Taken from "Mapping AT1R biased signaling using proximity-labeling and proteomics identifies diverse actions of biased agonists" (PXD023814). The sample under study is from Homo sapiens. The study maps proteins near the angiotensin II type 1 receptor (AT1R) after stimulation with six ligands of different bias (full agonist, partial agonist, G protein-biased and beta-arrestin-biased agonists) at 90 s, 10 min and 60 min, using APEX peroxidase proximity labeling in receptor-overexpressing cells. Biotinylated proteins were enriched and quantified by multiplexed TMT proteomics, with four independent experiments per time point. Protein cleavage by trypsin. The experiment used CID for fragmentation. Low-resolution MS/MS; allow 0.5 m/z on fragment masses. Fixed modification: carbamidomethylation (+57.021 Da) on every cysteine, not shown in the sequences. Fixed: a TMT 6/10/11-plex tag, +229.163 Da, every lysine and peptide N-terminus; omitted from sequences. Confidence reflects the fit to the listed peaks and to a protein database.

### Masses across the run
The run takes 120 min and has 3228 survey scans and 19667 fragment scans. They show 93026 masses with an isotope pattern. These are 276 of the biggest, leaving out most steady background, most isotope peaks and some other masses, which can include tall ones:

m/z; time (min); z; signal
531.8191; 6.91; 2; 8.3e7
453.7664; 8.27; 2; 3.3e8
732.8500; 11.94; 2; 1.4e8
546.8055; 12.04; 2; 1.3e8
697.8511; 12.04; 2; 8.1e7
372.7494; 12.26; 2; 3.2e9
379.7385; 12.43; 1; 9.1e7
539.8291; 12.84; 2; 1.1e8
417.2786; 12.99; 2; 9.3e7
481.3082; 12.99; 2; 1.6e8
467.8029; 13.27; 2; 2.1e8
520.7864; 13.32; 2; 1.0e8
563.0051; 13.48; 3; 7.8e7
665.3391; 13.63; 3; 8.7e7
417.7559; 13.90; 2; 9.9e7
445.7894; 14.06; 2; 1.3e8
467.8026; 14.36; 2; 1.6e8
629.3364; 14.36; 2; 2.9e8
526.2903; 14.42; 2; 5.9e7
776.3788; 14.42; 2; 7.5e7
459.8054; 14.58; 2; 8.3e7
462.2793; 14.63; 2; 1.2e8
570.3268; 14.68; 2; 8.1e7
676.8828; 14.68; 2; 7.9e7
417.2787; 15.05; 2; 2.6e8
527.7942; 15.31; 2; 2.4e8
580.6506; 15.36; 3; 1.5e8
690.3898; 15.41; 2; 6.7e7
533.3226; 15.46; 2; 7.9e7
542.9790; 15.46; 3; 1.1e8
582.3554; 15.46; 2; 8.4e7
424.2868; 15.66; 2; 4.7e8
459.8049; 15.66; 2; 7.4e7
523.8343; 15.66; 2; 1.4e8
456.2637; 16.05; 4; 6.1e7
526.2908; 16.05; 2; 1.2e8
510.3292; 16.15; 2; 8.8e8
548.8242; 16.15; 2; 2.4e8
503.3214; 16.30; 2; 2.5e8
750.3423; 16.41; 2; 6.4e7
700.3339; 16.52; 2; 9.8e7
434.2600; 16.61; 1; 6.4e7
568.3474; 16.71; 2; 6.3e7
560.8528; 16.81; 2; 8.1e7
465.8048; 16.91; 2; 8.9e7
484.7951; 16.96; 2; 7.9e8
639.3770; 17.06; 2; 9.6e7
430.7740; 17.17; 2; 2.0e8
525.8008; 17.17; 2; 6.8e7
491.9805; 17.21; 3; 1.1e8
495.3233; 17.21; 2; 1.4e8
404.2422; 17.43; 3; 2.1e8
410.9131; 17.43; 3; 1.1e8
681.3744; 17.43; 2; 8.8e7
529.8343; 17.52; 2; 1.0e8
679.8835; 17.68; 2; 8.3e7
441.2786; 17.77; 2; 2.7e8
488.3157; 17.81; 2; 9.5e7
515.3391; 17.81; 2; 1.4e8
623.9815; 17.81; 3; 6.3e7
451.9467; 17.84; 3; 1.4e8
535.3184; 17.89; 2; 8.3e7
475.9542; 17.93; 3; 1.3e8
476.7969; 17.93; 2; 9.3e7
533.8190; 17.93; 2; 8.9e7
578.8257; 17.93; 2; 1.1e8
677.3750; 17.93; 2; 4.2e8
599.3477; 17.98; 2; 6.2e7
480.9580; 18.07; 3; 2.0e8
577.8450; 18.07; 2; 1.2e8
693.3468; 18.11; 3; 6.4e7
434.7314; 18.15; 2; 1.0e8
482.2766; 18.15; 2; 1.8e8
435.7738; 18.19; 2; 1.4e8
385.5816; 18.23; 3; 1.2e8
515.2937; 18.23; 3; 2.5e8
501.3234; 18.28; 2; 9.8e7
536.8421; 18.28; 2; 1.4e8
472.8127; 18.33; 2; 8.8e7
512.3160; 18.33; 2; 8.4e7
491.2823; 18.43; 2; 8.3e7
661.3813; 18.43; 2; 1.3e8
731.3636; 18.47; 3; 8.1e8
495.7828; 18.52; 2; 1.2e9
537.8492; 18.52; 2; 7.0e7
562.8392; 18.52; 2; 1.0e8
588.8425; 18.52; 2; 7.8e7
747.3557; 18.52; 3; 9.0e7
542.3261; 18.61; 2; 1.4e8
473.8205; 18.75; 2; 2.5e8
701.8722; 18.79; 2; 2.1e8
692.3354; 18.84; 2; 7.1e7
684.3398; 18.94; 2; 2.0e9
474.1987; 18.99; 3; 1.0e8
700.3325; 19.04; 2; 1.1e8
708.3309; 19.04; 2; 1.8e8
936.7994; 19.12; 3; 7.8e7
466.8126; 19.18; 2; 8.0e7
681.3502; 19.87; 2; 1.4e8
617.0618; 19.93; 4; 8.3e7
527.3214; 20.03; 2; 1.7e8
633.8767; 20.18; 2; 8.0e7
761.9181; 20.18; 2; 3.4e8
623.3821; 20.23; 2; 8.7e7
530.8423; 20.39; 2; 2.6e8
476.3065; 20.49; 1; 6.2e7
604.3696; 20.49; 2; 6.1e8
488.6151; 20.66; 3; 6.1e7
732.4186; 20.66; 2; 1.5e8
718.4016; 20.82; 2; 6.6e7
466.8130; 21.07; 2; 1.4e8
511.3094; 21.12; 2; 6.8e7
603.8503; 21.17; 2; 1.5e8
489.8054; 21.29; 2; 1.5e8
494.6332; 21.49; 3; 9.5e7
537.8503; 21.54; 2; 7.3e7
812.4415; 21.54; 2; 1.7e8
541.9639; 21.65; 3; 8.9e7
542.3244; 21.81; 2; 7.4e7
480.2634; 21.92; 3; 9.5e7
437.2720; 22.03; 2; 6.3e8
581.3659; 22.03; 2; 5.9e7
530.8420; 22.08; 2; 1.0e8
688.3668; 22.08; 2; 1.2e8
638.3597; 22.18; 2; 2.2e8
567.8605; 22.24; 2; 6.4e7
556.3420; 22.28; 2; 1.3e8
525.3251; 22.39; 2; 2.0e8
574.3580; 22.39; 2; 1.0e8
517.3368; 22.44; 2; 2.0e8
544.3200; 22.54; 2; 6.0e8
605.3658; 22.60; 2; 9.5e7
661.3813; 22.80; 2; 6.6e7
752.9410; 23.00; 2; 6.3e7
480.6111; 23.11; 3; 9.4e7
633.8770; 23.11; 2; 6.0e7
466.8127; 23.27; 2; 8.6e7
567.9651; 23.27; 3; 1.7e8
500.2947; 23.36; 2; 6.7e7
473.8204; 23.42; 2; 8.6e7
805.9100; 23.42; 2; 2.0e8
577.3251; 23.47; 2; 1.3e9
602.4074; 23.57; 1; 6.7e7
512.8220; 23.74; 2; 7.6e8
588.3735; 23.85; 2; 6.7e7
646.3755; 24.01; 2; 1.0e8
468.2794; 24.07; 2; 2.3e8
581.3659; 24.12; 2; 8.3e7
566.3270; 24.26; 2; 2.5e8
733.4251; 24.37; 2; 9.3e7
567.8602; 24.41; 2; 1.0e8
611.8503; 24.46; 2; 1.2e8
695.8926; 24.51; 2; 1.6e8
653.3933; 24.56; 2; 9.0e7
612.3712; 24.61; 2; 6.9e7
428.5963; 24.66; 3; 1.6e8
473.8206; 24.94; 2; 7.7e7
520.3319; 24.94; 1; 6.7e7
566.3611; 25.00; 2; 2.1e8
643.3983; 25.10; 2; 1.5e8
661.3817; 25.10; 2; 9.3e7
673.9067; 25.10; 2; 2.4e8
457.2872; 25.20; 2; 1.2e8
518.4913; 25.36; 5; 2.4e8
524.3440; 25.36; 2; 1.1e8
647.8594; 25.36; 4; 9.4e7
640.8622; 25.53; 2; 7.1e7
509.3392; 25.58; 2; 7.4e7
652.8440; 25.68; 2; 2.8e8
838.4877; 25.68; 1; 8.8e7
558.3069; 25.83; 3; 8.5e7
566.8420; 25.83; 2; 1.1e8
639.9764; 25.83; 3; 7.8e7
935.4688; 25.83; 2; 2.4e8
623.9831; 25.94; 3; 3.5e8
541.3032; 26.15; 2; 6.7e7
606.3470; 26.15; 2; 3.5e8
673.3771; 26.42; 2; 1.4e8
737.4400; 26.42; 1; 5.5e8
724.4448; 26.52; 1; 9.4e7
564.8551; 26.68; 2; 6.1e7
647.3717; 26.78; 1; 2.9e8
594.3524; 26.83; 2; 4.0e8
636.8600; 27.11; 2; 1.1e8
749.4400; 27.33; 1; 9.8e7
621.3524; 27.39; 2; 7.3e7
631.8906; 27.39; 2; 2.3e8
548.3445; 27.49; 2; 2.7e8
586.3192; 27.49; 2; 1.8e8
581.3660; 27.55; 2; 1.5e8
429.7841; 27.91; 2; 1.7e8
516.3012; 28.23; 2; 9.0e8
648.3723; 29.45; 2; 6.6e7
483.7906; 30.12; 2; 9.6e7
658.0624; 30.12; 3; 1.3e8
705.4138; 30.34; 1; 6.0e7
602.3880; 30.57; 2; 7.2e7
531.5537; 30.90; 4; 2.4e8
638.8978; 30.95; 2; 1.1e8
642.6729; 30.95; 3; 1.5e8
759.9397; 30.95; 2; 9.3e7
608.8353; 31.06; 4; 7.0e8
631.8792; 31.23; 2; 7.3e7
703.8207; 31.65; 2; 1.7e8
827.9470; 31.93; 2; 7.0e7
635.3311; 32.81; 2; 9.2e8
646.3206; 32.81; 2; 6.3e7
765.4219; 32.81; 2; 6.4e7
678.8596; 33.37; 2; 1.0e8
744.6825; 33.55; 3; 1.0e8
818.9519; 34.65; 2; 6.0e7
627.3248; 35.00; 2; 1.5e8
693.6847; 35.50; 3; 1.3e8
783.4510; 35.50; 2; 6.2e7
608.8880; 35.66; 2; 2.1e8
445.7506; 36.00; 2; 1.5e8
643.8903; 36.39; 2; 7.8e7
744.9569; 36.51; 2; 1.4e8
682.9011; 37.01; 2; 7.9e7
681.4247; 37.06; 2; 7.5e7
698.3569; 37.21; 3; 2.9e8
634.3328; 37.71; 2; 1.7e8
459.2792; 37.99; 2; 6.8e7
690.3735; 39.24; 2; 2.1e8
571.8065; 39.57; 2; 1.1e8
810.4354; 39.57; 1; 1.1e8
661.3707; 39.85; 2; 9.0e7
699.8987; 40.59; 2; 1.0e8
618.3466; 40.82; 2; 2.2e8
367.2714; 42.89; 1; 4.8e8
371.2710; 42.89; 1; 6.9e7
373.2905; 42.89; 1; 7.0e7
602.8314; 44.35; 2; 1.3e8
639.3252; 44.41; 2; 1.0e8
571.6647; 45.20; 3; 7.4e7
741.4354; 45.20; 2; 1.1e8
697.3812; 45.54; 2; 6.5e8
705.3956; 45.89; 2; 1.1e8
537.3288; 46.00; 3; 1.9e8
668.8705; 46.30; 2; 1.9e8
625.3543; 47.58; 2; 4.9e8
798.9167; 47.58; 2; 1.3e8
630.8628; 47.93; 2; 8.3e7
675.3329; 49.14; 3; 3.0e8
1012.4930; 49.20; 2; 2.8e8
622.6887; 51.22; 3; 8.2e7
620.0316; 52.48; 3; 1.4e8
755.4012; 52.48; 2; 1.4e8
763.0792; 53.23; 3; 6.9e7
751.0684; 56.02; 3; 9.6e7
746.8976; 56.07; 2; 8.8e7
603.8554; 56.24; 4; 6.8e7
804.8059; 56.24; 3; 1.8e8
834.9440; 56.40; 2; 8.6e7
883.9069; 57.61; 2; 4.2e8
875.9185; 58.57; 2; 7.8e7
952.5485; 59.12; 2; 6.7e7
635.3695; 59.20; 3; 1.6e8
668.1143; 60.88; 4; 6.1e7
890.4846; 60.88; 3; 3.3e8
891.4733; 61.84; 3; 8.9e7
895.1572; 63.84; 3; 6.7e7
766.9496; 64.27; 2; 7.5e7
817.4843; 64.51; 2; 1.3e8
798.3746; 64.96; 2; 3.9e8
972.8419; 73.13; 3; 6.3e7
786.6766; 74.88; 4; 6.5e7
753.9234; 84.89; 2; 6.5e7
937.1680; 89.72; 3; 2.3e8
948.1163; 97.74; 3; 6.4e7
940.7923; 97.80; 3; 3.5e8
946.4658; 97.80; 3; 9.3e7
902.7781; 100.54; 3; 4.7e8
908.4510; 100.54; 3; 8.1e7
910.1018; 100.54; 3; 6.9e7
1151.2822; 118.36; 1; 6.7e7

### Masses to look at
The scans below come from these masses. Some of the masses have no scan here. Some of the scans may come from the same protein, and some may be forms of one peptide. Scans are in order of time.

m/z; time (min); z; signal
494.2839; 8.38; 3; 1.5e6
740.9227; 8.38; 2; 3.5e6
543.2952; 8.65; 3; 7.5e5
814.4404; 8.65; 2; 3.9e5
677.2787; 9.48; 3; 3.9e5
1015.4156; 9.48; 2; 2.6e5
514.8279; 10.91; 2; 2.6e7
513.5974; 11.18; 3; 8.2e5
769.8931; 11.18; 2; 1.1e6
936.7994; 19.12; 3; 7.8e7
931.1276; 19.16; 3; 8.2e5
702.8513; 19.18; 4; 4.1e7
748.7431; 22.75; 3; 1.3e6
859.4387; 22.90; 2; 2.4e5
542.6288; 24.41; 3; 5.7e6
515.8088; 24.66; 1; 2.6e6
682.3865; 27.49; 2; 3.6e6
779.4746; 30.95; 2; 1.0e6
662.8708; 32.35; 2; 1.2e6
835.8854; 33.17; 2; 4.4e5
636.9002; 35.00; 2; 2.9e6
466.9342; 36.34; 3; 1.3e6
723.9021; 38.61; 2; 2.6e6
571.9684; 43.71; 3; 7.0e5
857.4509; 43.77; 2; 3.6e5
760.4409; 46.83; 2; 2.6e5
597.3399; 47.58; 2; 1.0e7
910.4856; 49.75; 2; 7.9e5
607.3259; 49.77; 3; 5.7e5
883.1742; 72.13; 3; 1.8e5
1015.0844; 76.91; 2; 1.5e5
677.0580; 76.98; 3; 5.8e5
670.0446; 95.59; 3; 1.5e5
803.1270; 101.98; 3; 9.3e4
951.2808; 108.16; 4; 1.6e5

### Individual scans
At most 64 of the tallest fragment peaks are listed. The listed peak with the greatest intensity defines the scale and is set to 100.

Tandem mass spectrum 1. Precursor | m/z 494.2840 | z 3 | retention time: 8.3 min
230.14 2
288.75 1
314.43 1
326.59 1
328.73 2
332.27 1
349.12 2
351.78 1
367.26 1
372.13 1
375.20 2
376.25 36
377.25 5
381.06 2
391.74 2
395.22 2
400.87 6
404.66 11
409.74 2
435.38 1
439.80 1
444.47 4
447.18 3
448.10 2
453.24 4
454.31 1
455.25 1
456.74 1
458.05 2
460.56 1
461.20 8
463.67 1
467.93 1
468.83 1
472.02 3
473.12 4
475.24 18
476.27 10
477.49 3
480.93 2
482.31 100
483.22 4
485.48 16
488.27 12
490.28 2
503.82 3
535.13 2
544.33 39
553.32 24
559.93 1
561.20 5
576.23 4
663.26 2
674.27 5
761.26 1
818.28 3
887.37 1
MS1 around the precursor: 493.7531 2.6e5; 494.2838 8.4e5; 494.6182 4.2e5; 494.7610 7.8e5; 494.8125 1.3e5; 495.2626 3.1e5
Peaks accounted for: 376.25: y_1; 377.25: y_1 isotope; 381.06: b_5++; 395.22: y_6-H2O++; 404.66: y_6++; 453.24: b_7++; 475.24: y_2; 488.27: precursor-H2O+++; 503.82: b_8++; 544.33: b_9-H2O++; 553.32: b_9++; 576.23: y_3; 674.27: b_4; 818.28: b_6
Candidates: {"SQTQSGSTVK": "99%"}
Source protein: Protease 1 (P15636, Achromobacter lyticus), a common contaminant

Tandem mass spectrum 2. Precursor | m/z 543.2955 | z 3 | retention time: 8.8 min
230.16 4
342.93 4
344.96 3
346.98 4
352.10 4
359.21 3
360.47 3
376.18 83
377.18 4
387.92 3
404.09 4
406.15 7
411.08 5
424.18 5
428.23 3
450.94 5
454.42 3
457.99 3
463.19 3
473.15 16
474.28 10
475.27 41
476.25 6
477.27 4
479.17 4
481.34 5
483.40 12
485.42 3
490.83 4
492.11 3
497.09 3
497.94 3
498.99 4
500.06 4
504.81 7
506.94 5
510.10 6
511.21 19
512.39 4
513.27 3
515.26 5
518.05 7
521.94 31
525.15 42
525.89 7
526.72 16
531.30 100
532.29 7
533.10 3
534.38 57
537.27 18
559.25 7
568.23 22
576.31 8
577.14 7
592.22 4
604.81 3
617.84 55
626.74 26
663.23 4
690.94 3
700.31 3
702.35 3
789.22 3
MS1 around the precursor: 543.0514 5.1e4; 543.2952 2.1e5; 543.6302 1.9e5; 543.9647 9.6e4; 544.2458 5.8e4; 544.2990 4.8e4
Relative to scan 1, the neutral mass is about 147.03 Da heavier. Recurring here: scan 1's y_1, y_2 and y_3. Shifted by that mass, divided by the ion's charge: that scan's b_7++ to 526.72 (b_8++ here).
Peaks accounted for: 376.18: y_1; 475.27: y_2; 476.25: y_2 isotope; 483.40: b_7++; 526.72: b_8++; 537.27: precursor-H2O+++; 568.23: b_9-H2O++; 576.31: y_3; 592.22: b_3; 626.74: b_10++ or y_10++
Candidates: {"M(ox)SQTQSGSTVK": "99%"}
Source protein: Protease 1 (P15636, Achromobacter lyticus), a common contaminant

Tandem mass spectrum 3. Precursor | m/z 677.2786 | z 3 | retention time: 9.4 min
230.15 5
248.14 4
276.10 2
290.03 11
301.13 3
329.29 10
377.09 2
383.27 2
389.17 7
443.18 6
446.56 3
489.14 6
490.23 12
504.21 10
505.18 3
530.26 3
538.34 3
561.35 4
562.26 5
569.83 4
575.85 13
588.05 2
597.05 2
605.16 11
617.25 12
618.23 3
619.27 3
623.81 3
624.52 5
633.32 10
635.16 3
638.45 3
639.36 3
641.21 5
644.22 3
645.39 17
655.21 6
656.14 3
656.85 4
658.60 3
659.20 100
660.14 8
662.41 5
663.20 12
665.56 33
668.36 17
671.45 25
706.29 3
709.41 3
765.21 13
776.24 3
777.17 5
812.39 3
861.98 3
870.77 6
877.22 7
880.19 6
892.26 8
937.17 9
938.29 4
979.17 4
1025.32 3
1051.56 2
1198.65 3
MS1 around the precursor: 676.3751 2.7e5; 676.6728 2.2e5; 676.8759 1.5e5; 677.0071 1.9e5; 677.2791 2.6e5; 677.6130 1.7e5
Peaks accounted for: 290.03: y_2; 301.13: a_1; 329.29: b_1; 389.17: y_3; 489.14: b_2; 490.23: b_6++; 504.21: y_4; 505.18: y_4 isotope; 569.83: y_10++; 575.85: b_8++; 605.16: y_5; 617.25: b_3; 618.23: b_3 isotope; 633.32: b_9++; 671.45: precursor-H2O+++; 765.21: y_6; 777.17: b_4; 870.77: b_13++; 880.19: y_7; 892.26: b_5; 937.17: y_8; 938.29: y_8 isotope
Candidates: {"VCQCDSNGDCTDVDR": "99%"}
Source protein: Cadherin-2 (CDH2, P19022)

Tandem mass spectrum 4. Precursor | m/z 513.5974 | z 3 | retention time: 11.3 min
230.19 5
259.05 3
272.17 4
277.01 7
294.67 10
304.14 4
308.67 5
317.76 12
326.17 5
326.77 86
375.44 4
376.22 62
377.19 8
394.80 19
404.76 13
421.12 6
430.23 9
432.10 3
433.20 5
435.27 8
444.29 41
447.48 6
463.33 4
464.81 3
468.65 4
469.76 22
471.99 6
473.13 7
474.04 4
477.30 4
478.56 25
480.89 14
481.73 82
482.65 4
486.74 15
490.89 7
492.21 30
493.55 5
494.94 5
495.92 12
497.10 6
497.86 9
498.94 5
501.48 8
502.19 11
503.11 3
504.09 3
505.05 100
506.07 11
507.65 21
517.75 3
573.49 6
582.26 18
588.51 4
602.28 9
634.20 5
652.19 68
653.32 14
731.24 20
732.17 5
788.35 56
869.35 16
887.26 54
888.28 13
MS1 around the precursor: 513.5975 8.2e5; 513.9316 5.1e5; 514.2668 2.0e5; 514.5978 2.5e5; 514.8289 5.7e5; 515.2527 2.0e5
Peaks accounted for: 326.77: y_3++; 376.22: y_1 or y_4++; 394.80: b_5++; 404.76: y_5++; 435.27: b_6-H2O++; 444.29: b_6++; 473.13: b_2; 505.05: y_2; 506.07: y_2 isotope; 507.65: precursor-H2O+++; 517.75: b_7++; 582.26: b_8++; 602.28: b_3; 634.20: y_3-H2O; 652.19: y_3; 653.32: y_3 isotope; 731.24: b_4; 732.17: b_4 isotope; 788.35: b_5; 869.35: b_6-H2O; 887.26: b_6; 888.28: b_6 isotope
Candidates: {"DQEEGVM(ox)EK": "99%"}
Source protein: Metal cation symporter ZIP14 (SLC39A14, Q15043)

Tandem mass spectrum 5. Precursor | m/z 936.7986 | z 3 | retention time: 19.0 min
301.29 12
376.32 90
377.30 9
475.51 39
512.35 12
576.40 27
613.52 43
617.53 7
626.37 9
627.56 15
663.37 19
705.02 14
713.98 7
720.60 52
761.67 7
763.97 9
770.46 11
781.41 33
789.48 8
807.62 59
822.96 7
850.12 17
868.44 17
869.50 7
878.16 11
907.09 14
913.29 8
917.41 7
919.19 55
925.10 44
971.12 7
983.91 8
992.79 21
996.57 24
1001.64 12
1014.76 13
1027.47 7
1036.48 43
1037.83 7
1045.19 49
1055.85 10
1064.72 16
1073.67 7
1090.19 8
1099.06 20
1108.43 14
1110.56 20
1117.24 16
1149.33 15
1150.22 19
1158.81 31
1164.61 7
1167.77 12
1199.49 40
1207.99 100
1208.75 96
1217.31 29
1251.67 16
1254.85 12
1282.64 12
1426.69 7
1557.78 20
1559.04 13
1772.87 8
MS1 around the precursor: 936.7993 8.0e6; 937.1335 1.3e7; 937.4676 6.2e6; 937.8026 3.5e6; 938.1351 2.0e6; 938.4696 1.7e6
Relative to scan 1, this peptide measures about 1327.54 Da heavier. Recurring here: scan 1's y_1, y_2 and y_3. Moved by the same mass, divided by the ion's charge: scan 1's b_5++ to 1045.19 (b_20++ here), b_7++ to 1117.24 (b_22++ here), b_9++ to 1217.31 (b_24++ here).
Peaks accounted for: 301.29: b_1; 376.32: y_1; 377.30: y_1 isotope; 475.51: y_2; 512.35: b_3; 576.40: y_3; 613.52: b_4; 626.37: y_10++; 663.37: y_4; 705.02: b_14-H2O++; 713.98: b_14++; 720.60: y_5; 763.97: y_13++; 770.46: b_15-H2O++; 781.41: b_6; 789.48: y_6-H2O; 807.62: y_6; 822.96: b_16++; 850.12: y_15++; 868.44: b_7; 869.50: b_7 isotope; 878.16: b_17-H2O++; 907.09: y_16++; 917.41: y_7-H2O; 971.12: y_18++; 996.57: b_9; 1001.64: b_19++; 1014.76: y_19++; 1036.48: y_8; 1045.19: b_20++; 1064.72: b_21-H2O++; 1073.67: b_21++; 1110.56: b_10; 1117.24: b_22++; 1149.33: y_22++; 1158.81: b_23-H2O++; 1164.61: y_9; 1167.77: b_23++ or b_11; 1207.99: b_24-H2O++; 1217.31: b_24++; 1251.67: y_10; 1254.85: y_24++; 1282.64: b_12; 1426.69: b_14; 1557.78: b_15; 1772.87: b_17
Candidates: {"APNTPASGANGDGSMSQTQSGSTVK": "99%"}
Source protein: Protease 1 (P15636, Achromobacter lyticus), a common contaminant

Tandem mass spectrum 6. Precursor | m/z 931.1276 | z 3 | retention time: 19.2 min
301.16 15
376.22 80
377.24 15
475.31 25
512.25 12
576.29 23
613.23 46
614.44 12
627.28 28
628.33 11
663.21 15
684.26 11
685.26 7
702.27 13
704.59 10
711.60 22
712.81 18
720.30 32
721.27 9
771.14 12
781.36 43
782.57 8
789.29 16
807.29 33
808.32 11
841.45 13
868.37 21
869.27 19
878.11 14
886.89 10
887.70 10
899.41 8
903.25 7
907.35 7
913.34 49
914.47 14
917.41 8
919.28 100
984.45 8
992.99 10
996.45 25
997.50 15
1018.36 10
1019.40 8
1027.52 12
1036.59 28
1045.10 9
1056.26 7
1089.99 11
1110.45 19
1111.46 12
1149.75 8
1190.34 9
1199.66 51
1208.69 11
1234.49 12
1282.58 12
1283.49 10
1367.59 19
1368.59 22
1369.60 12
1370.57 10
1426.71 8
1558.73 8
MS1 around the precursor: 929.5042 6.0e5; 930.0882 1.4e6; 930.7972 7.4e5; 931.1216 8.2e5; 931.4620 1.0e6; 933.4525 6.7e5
Peaks accounted for: 301.16: b_1; 376.22: y_1; 377.24: y_1 isotope; 475.31: y_2; 512.25: b_3; 576.29: y_3; 613.23: b_4; 663.21: y_4; 702.27: y_5-H2O; 720.30: y_5; 721.27: y_5 isotope; 781.36: b_6; 789.29: y_6-H2O; 807.29: y_6; 808.32: y_6 isotope; 841.45: y_15++; 868.37: b_7; 907.35: b_8-H2O; 917.41: y_7-H2O; 992.99: b_19++; 996.45: b_9; 997.50: b_9 isotope; 1027.52: b_20-H2O++; 1036.59: b_20++ or y_8; 1089.99: y_21++; 1110.45: b_10; 1111.46: b_10 isotope; 1199.66: b_24-H2O++; 1208.69: b_24++; 1234.49: y_10; 1282.58: b_12; 1283.49: b_12 isotope; 1426.71: b_14
Candidates: {"APNTPASGANGDGSMSQ(-nh3)TQSGSTVK": "45%", "APNTPASGANGDGSMSQTQ(-nh3)SGSTVK": "25%"}
Source protein: Protease 1 (P15636, Achromobacter lyticus), a common contaminant, if the peptide is right

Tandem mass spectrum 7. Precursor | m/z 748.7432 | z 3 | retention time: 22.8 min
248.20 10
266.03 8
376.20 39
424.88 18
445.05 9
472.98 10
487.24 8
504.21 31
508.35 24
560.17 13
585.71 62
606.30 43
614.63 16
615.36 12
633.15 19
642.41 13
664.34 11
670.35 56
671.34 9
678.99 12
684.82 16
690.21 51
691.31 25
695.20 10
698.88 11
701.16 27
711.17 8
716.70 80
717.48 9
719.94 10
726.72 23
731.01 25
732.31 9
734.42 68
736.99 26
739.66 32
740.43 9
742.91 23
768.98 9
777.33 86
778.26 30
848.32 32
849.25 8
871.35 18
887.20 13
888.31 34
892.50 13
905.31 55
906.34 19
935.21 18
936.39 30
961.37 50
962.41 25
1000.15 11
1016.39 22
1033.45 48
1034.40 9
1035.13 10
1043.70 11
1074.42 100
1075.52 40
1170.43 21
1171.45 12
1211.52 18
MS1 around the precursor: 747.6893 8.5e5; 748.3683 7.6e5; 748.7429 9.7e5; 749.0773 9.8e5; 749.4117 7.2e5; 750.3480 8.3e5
Peaks accounted for: 376.20: y_1; 445.05: b_2; 504.21: y_2; 585.71: y_8++; 606.30: b_8++; 633.15: y_3; 642.41: y_9++; 670.35: b_9++; 690.21: y_4; 691.31: y_4 isotope; 698.88: y_10++; 701.16: b_4; 734.42: b_10++; 742.91: precursor-H2O+++; 768.98: b_11-H2O++; 777.33: y_5; 778.26: y_5 isotope; 848.32: b_5; 849.25: b_5 isotope; 871.35: b_13++; 888.31: y_6-NH3; 905.31: y_6; 906.34: y_6 isotope; 961.37: b_6; 962.41: b_6 isotope; 1016.39: y_7-NH3; 1033.45: y_7; 1034.40: y_7 isotope; 1074.42: b_7; 1075.52: b_7 isotope; 1170.43: y_8; 1171.45: y_8 isotope; 1211.52: b_8
Candidates: {"SQQQFLIHQQSGEQK": "99%"}
Source protein: Ankyrin repeat domain-containing protein 50 (ANKRD50, Q9ULJ7)

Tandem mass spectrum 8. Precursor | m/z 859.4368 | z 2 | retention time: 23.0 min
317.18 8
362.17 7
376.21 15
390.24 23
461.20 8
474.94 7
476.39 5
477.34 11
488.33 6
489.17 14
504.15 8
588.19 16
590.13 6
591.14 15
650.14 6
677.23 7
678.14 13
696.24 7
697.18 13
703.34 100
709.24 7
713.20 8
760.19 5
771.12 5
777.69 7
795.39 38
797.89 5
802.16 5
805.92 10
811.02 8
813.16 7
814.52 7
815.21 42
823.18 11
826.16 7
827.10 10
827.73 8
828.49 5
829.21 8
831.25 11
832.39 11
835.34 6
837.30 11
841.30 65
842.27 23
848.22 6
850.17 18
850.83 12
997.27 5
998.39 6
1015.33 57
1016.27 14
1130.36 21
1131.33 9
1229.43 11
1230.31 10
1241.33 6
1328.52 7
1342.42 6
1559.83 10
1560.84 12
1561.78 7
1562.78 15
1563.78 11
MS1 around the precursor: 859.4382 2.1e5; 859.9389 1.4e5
Peaks accounted for: 362.17: a_1; 376.21: y_1; 390.24: b_1; 461.20: a_2; 477.34: y_2; 489.17: b_2; 588.19: b_3; 697.18: y_4; 703.34: b_4; 835.34: a_5; 837.30: y_6-H2O; 850.17: precursor-H2O++; 997.27: y_7-H2O; 998.39: y_7-NH3; 1015.33: y_7; 1016.27: y_7 isotope; 1130.36: y_8; 1131.33: y_8 isotope; 1229.43: y_9; 1230.31: y_9 isotope; 1241.33: b_9; 1328.52: y_10; 1342.42: b_10
Candidates: {"CVVDCGTGYTK": "99%"}
Source protein: Actin-related protein 3 (ACTR3, P61158) (or a close relative)

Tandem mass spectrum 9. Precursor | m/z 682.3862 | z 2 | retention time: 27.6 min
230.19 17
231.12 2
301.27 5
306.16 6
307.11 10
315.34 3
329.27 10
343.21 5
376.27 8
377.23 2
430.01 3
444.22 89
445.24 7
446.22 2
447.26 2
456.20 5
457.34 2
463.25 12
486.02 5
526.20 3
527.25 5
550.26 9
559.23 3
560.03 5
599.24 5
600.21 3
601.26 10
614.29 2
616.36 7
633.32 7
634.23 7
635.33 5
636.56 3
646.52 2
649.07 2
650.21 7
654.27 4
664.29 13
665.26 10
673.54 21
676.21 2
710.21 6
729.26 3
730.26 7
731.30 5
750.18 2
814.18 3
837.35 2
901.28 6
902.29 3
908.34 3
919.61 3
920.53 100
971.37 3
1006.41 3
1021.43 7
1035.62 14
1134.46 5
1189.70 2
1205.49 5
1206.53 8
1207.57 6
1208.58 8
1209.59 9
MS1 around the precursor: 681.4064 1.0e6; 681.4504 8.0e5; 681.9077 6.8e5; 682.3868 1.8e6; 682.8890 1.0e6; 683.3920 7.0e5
Peaks accounted for: 301.27: a_1; 329.27: b_1; 376.27: y_1; 377.23: y_1 isotope; 444.22: b_2; 463.25: y_2; 550.26: y_3; 673.54: precursor-H2O++; 920.53: y_6; 1035.62: y_7
Candidates: {"VDPLCSSK": "99%"}
Source protein: G protein-regulated inducer of neurite outgrowth 1 (GPRIN1, Q7Z2K8)

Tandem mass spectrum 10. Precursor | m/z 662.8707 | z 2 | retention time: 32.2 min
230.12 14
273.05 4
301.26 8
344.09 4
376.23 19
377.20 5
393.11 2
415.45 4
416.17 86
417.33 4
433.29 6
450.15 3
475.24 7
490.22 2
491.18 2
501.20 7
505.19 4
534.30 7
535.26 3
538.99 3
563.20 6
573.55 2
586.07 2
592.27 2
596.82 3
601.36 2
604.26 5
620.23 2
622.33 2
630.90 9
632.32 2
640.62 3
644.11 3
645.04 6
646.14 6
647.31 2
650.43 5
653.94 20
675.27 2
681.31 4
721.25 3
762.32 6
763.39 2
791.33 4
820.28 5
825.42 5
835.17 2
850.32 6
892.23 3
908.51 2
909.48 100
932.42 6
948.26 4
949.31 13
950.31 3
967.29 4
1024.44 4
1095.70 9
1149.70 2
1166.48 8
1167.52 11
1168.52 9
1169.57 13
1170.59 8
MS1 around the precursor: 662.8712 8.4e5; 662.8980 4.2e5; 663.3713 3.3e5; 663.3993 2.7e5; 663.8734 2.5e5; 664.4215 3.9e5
Peaks accounted for: 301.26: b_1; 376.23: y_1; 377.20: y_1 isotope; 416.17: b_2; 417.33: b_2 isotope; 433.29: y_2; 534.30: y_3; 535.26: y_3 isotope; 653.94: precursor-H2O++; 681.31: y_4; 791.33: b_5; 909.48: y_6; 949.31: b_7; 950.31: b_7 isotope; 1024.44: y_7
Candidates: {"ADPMFTGK": "99%"}
Source protein: G protein-regulated inducer of neurite outgrowth 1 (GPRIN1, Q7Z2K8)

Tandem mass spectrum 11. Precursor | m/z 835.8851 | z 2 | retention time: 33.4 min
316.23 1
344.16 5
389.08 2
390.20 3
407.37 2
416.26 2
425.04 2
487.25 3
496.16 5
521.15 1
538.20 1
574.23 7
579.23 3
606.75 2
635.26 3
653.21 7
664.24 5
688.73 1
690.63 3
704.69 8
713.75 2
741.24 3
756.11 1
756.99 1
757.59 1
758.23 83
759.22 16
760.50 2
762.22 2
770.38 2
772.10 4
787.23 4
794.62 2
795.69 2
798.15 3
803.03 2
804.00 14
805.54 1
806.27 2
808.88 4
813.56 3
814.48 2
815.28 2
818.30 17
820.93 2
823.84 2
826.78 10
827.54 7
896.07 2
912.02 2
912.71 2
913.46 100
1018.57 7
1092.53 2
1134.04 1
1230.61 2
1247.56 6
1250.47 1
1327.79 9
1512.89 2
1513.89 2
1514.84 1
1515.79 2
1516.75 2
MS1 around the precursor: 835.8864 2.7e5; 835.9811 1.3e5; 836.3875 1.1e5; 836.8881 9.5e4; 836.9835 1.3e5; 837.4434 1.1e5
Peaks accounted for: 390.20: b_1; 635.26: b_3; 741.24: y_6-NH3; 758.23: y_6; 759.22: y_6 isotope; 798.15: b_4; 826.78: precursor-H2O++; 913.46: b_5; 1018.57: y_8-H2O
Candidates: {"CMNYDPNQRPF": "98%"}
Source protein: Tyrosine-protein kinase JAK1 (JAK1, P23458)

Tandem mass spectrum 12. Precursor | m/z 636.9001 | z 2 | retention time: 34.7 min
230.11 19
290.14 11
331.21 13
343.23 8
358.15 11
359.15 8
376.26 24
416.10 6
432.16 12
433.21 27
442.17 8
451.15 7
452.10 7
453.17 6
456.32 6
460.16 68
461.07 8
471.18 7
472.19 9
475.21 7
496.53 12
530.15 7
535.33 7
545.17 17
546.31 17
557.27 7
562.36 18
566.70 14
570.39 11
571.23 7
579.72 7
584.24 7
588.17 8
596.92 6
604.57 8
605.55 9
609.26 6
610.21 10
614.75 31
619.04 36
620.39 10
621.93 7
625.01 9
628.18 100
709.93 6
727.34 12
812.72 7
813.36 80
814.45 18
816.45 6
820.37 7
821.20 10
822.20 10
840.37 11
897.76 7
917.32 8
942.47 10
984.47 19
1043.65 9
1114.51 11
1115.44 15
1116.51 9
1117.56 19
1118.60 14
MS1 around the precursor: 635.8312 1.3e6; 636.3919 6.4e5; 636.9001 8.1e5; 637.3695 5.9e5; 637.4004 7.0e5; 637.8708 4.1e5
Peaks accounted for: 331.21: b_1; 358.15: y_1-H2O; 376.26: y_1; 416.10: y_2-NH3; 432.16: a_2; 433.21: y_2; 442.17: b_2-H2O; 460.16: b_2; 461.07: b_2 isotope; 546.31: y_3; 557.27: b_3; 628.18: precursor-H2O++; 727.34: b_5; 813.36: y_6; 814.45: y_6 isotope; 840.37: b_6; 942.47: y_7
Candidates: {"TEPGLLGK": "99%"}
Source protein: G protein-regulated inducer of neurite outgrowth 1 (GPRIN1, Q7Z2K8)

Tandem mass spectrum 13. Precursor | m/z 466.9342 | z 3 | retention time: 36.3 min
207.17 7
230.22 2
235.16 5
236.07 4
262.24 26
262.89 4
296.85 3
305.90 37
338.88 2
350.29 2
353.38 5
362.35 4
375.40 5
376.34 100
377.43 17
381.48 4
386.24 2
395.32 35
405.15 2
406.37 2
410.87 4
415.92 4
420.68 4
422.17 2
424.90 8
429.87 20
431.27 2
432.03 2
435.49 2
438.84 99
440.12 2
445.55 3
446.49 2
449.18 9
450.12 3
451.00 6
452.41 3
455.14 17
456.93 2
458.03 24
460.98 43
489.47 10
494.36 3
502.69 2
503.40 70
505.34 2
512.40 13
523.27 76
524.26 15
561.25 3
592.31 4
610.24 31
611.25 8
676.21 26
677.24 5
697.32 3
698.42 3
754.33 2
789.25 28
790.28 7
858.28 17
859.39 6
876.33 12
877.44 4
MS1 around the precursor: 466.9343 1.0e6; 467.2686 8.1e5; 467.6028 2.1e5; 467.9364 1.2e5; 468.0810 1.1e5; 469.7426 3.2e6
Peaks accounted for: 262.24: y_2++; 305.90: y_3++; 362.35: y_4++; 376.34: y_1; 377.43: y_1 isotope; 395.32: b_5++; 429.87: b_6-H2O++; 438.84: b_6++; 460.98: precursor-H2O+++; 503.40: b_7-H2O++; 512.40: b_7++; 523.27: y_2; 524.26: y_2 isotope; 561.25: b_3; 592.31: y_3-H2O; 610.24: y_3; 611.25: y_3 isotope; 676.21: b_4; 677.24: b_4 isotope; 789.25: b_5; 790.28: b_5 isotope; 858.28: b_6-H2O; 859.39: b_6-H2O isotope; 876.33: b_6; 877.44: b_6 isotope
Candidates: {"TTEDLSFK": "75%", "TETDLSFK": "10%"}

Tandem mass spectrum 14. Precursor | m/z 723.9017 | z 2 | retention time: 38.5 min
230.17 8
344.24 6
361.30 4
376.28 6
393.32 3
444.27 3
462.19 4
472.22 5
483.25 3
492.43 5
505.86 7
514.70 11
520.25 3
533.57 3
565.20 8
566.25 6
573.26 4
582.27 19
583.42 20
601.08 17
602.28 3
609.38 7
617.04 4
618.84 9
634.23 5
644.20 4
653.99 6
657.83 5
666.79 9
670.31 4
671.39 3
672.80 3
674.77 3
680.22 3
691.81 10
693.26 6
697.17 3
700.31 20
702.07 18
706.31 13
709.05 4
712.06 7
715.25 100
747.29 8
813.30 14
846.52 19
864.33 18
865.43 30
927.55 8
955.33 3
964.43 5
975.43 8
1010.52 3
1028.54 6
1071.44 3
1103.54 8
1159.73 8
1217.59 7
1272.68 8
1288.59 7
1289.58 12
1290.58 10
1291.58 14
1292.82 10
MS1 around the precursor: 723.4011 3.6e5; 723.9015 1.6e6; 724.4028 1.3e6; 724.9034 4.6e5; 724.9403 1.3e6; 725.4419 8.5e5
Peaks accounted for: 344.24: b_1; 444.27: a_2; 472.22: b_2; 520.25: y_4; 573.26: a_3; 583.42: b_3-H2O; 601.08: b_3; 602.28: b_3 isotope; 634.23: y_5; 700.31: b_4; 715.25: precursor-H2O++; 747.29: y_6; 813.30: b_5; 846.52: y_7; 927.55: b_6; 975.43: y_8; 1010.52: b_7-H2O; 1028.54: b_7; 1103.54: y_9; 1159.73: b_8; 1272.68: b_9
Candidates: {"NQEVINTMLR": "99%"}
Source protein: High affinity cAMP-specific and IBMX-insensitive 3',5'-cyclic phosphodiesterase 8A (PDE8A, O60658)

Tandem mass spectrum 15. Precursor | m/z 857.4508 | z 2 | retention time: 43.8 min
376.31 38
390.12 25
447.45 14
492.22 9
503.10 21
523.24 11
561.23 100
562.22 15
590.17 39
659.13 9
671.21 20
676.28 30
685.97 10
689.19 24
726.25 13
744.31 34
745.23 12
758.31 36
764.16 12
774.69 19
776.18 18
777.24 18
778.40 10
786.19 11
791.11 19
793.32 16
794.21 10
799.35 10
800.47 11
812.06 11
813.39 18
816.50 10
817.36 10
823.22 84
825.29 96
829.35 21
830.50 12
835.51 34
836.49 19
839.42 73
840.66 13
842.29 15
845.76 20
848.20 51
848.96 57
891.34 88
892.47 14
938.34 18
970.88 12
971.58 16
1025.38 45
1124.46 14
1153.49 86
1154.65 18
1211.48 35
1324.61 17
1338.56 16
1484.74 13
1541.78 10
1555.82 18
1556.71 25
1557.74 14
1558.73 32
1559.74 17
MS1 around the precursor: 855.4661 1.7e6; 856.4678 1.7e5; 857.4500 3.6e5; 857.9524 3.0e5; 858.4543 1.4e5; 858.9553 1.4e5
Peaks accounted for: 376.31: y_1; 390.12: b_1; 503.10: b_2; 561.23: y_3; 590.17: b_3; 671.21: b_4-H2O; 676.28: y_4; 689.19: b_4; 758.31: b_5-H2O; 776.18: b_5; 823.22: y_5; 848.20: precursor-H2O++; 891.34: b_6; 892.47: b_6 isotope; 938.34: y_6; 1025.38: y_7; 1124.46: y_8; 1153.49: b_8; 1154.65: b_8 isotope; 1211.48: y_9; 1324.61: y_10; 1338.56: b_10
Candidates: {"CLSVSDFDNAK": "99%"}
Source protein: Proto-oncogene tyrosine-protein kinase Src (SRC, P12931)

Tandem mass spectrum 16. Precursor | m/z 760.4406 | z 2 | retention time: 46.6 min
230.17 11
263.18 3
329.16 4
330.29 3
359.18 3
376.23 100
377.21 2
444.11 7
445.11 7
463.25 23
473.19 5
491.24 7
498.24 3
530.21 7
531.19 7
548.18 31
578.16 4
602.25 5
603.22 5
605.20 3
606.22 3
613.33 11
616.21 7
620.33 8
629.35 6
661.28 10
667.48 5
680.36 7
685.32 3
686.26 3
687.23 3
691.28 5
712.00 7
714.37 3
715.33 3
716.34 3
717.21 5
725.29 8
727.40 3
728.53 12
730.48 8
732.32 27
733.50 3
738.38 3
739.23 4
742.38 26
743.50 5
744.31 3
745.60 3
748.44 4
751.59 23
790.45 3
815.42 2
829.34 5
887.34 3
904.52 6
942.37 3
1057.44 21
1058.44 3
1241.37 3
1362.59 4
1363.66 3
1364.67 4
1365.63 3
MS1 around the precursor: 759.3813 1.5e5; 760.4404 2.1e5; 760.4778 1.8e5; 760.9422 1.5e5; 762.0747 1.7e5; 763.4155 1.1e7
Peaks accounted for: 359.18: y_1-NH3; 376.23: y_1; 377.21: y_1 isotope; 463.25: y_2; 578.16: y_3; 616.21: b_4; 691.28: y_4; 730.48: b_5; 751.59: precursor-H2O++; 790.45: y_5; 829.34: b_6; 904.52: y_6; 942.37: b_7; 1057.44: b_8; 1058.44: b_8 isotope
Candidates: {"GSLENVLDSK": "99%"}
Source protein: Ubiquitin carboxyl-terminal hydrolase 8 (USP8, P40818)

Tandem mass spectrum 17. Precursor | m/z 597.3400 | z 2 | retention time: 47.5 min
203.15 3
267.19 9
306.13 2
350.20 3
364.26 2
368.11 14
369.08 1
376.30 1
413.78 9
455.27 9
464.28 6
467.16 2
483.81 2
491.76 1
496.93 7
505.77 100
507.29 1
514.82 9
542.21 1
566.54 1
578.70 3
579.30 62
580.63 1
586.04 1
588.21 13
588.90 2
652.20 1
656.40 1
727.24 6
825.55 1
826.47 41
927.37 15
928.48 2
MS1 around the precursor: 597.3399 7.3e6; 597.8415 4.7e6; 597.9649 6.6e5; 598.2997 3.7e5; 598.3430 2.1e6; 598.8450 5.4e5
Peaks accounted for: 267.19: y_2; 350.20: y_3-H2O; 368.11: y_3; 369.08: y_3 isotope; 467.16: y_4; 588.21: precursor-H2O++; 727.24: b_5; 826.47: b_6; 927.37: b_7; 928.48: b_7 isotope
Candidates: {"ALQNAVTTF": "99%"}
Source protein: Hepatocyte growth factor-regulated tyrosine kinase substrate (HGS, O14964)

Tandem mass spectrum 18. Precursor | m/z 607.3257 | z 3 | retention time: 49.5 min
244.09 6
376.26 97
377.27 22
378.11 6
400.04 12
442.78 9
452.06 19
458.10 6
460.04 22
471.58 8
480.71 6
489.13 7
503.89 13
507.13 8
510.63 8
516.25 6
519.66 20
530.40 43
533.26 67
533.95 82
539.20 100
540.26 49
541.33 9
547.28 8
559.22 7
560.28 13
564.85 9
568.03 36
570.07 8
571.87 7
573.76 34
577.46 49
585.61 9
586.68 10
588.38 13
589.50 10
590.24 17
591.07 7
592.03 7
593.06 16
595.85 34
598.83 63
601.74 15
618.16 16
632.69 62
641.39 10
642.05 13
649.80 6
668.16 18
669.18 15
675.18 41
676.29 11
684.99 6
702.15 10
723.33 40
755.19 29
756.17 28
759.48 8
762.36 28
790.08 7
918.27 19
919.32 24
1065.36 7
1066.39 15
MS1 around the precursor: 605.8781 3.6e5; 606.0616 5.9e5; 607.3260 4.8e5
Peaks accounted for: 376.26: y_1; 377.27: y_1 isotope; 400.04: b_2; 452.06: y_5++; 460.04: b_6++; 533.26: b_7++; 539.20: y_2; 547.28: b_3; 573.76: y_7++; 641.39: b_9++; 668.16: y_3; 675.18: b_4; 676.29: b_4 isotope; 723.33: b_10++; 755.19: y_4; 918.27: b_6; 1065.36: b_7
Candidates: {"AVFQDQFSEYK": "99%"}
Source protein: MARVEL domain-containing protein 2 (MARVELD2, Q8N4S9)

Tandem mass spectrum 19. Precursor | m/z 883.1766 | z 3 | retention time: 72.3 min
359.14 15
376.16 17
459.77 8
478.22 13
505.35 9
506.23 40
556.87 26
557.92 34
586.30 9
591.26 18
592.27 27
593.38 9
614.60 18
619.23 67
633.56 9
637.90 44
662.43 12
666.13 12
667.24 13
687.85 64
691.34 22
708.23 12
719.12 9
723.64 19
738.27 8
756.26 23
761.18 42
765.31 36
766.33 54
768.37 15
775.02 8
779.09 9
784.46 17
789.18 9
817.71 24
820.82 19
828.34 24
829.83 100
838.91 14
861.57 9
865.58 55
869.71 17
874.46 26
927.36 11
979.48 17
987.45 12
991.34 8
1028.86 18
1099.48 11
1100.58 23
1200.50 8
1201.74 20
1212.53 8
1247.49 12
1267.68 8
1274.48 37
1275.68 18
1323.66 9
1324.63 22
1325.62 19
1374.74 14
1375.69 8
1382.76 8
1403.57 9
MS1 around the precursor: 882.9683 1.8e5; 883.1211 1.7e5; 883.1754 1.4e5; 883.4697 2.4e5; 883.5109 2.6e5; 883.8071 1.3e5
Peaks accounted for: 359.14: y_1-NH3; 376.16: y_1; 505.35: y_2; 592.27: y_3; 593.38: y_3 isotope; 662.43: y_10++; 691.34: y_4; 719.12: y_11++; 768.37: b_5 or y_12++; 828.34: y_5; 927.36: y_6; 979.48: b_16++; 1028.86: b_17++; 1323.66: y_10; 1324.63: b_10; 1325.62: b_10 isotope
Candidates: {"ISPQITNEVIGPELVHVSEK": "99%"}
Source protein: Disks large homolog 1 (DLG1, Q12959)

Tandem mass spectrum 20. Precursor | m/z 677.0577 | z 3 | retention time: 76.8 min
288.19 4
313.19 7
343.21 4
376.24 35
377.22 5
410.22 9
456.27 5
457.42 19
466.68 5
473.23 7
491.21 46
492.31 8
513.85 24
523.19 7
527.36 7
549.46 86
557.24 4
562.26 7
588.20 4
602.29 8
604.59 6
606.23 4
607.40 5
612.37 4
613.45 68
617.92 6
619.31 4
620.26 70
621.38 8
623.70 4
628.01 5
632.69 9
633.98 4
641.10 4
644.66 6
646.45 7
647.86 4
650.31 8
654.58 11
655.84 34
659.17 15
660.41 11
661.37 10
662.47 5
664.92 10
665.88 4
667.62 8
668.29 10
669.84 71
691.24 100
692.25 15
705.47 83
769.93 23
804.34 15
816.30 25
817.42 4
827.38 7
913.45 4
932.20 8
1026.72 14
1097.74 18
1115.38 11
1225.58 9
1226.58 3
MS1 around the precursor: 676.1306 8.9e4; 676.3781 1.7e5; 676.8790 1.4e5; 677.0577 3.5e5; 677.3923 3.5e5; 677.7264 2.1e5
Peaks accounted for: 343.21: b_1; 376.24: y_1; 377.22: y_1 isotope; 456.27: b_2; 457.42: b_7++; 466.68: y_6++; 473.23: y_2-H2O; 491.21: y_2; 492.31: y_2 isotope; 513.85: b_8++; 527.36: b_3; 549.46: b_9++; 602.29: y_3-H2O; 607.40: y_9++; 613.45: b_10++; 620.26: y_3; 621.38: y_3 isotope; 655.84: y_10-H2O++; 664.92: y_10++; 669.84: b_11++; 691.24: y_4; 692.25: y_4 isotope; 705.47: b_12++; 769.93: b_13++; 804.34: y_5; 816.30: b_6; 817.42: b_6 isotope; 827.38: b_14++; 913.45: b_7; 1225.58: b_10; 1226.58: b_10 isotope
Candidates: {"LLASSDPLAQIAEDK": "99%"}
Source protein: Mannose-6-phosphate isomerase (MPI, P34949)

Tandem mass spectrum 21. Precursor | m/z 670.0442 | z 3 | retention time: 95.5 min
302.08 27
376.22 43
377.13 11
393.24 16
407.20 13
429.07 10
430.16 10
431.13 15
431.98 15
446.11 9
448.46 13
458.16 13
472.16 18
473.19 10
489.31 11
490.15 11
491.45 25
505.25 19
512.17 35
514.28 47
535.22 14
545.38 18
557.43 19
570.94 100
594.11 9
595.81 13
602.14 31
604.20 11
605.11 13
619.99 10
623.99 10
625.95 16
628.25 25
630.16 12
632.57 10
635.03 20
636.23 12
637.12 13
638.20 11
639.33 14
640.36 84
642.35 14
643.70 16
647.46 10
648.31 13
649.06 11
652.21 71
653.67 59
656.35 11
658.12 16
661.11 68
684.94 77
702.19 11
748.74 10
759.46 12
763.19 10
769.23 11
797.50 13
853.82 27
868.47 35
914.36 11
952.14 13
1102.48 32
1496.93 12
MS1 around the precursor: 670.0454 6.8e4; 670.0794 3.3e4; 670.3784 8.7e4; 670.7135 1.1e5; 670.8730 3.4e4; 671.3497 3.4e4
Peaks accounted for: 302.08: y_3; 393.24: b_1; 512.17: y_5; 514.28: b_7++; 570.94: b_8++; 628.25: b_9++; 640.36: y_6; 656.35: a_4; 684.94: b_10++; 797.50: b_12++; 868.47: y_8; 914.36: b_6; 952.14: b_15++; 1496.93: b_11
Candidates: {"YPPPTELLDLQPLPVS": "90%"}
Source protein: U5 small nuclear ribonucleoprotein 200 kDa helicase (SNRNP200, O75643)

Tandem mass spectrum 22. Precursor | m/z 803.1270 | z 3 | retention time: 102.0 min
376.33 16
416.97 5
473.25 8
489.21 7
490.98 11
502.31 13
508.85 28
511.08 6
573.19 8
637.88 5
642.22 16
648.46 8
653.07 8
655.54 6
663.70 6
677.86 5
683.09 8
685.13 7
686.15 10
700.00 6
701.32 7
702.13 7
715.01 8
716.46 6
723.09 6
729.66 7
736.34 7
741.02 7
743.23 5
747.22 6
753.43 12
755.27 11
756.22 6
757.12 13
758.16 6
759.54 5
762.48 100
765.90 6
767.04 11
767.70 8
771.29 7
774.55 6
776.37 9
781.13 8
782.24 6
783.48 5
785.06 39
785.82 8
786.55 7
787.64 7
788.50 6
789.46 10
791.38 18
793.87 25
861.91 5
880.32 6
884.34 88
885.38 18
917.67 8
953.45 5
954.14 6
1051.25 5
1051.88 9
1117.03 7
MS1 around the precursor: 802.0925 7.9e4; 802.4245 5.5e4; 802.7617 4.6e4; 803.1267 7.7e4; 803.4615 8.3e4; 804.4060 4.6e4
Peaks accounted for: 502.31: y_4; 573.19: y_5; 642.22: b_4; 686.15: y_6; 753.43: y_14-H2O++; 755.27: b_5; 756.22: b_5 isotope; 762.48: y_14++; 884.34: b_6; 885.38: b_6 isotope; 1051.88: b_18-H2O++ or b_18-NH3++; 1117.03: b_19++
Candidates: {"ALDLLEPGPLDETQIATILR": "80%"}
Source protein: Serine/threonine-protein kinase 24 (STK24, Q9Y6E0), if the peptide is right

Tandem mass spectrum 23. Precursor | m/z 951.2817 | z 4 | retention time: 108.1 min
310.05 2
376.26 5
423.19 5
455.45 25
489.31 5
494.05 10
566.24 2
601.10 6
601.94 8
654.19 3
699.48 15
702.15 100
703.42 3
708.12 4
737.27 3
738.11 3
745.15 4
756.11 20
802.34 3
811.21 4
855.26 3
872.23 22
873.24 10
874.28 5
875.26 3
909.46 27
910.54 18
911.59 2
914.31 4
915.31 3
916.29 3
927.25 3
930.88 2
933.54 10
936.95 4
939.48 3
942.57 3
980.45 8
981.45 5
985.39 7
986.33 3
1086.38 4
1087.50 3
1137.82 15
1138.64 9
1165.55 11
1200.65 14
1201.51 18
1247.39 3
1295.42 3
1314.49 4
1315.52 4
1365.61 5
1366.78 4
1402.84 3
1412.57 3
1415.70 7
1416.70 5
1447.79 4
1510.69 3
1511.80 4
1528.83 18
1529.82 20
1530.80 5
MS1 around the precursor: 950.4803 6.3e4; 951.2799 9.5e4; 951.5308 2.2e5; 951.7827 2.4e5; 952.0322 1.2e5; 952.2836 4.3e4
Peaks accounted for: 376.26: y_1; 455.45: y_6++; 489.31: y_2; 702.15: y_11++; 745.15: b_5; 909.46: y_6; 910.54: y_6 isotope; 939.48: y_15++; 980.45: y_7; 981.45: y_7 isotope; 985.39: b_7-NH3; 986.33: b_7-NH3 isotope; 1137.82: y_19++; 1165.55: b_19++; 1200.65: b_20++; 1201.51: b_9; 1314.49: b_10; 1415.70: b_11; 1416.70: b_11 isotope; 1510.69: b_12-H2O; 1528.83: b_12; 1529.82: y_26++
Candidates: {"TEADVEQQALTLPDLAEQFAPPDIAPPLLIK": "99%"}
Source protein: Phosphatidylinositol 3-kinase regulatory subunit alpha (PIK3R1, P27986)

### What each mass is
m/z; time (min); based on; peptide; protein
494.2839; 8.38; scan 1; SQTQSGSTVK; Protease 1 (P15636) of Achromobacter lyticus, a contaminant
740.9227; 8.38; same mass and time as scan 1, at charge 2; SQTQSGSTVK; Protease 1 (P15636) of Achromobacter lyticus, a contaminant
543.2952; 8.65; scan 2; M(ox)SQTQSGSTVK; Protease 1 (P15636) of Achromobacter lyticus, a contaminant
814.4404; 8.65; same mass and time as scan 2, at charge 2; M(ox)SQTQSGSTVK; Protease 1 (P15636) of Achromobacter lyticus, a contaminant
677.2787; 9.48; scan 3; VCQCDSNGDCTDVDR; CDH2
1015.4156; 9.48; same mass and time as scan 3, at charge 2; VCQCDSNGDCTDVDR; CDH2
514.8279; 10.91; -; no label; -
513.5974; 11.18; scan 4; DQEEGVM(ox)EK; SLC39A14
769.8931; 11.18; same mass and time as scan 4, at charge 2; DQEEGVM(ox)EK; SLC39A14
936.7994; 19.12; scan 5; APNTPASGANGDGSMSQTQSGSTVK; Protease 1 (P15636) of Achromobacter lyticus, a contaminant
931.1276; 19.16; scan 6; APNTPASGANGDGSMSQ(-nh3)TQSGSTVK (only a guess); Protease 1 (P15636) of Achromobacter lyticus, a contaminant, if the peptide is right
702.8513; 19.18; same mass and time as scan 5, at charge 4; APNTPASGANGDGSMSQTQSGSTVK; Protease 1 (P15636) of Achromobacter lyticus, a contaminant
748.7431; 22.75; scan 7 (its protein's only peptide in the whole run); SQQQFLIHQQSGEQK; ANKRD50 (rests on one peptide)
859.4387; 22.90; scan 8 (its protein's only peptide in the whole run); CVVDCGTGYTK; ACTR3 (or a close relative) (rests on one peptide)
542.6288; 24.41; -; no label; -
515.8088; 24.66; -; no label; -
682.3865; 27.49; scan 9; VDPLCSSK; GPRIN1
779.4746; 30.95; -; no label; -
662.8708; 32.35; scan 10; ADPMFTGK; GPRIN1
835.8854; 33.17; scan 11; CMNYDPNQRPF; JAK1
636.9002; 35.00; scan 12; TEPGLLGK; GPRIN1
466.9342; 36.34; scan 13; TTEDLSFK (uncertain); -
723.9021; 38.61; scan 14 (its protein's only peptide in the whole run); NQEVINTMLR; PDE8A (rests on one peptide)
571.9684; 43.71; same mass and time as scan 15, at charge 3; CLSVSDFDNAK; SRC
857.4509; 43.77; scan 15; CLSVSDFDNAK; SRC
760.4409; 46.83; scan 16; GSLENVLDSK; USP8
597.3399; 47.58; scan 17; ALQNAVTTF; HGS
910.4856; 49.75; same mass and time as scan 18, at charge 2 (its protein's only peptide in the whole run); AVFQDQFSEYK; MARVELD2 (rests on one peptide)
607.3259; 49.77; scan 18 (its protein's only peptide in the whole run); AVFQDQFSEYK; MARVELD2 (rests on one peptide)
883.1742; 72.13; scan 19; ISPQITNEVIGPELVHVSEK; DLG1
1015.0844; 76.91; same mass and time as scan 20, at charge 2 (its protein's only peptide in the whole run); LLASSDPLAQIAEDK; MPI (rests on one peptide)
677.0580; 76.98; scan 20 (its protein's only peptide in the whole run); LLASSDPLAQIAEDK; MPI (rests on one peptide)
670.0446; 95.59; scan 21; YPPPTELLDLQPLPVS; SNRNP200
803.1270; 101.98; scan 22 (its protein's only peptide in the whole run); ALDLLEPGPLDETQIATILR (uncertain); STK24, if the peptide is right (rests on one peptide)
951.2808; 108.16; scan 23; TEADVEQQALTLPDLAEQFAPPDIAPPLLIK; PIK3R1

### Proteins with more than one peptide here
- Scans 1, 2 and 5: 3 peptides of Protease 1 (P15636, Achromobacter lyticus), a common contaminant. These scans cover residues 287-311 of its 653 residues. Scan 6 may belong here too.
- Scans 9, 10 and 12: 3 peptides of G protein-regulated inducer of neurite outgrowth 1 (GPRIN1, Q7Z2K8). These scans cover residues 177-184, 217-224 and 313-320 of its 1008 residues.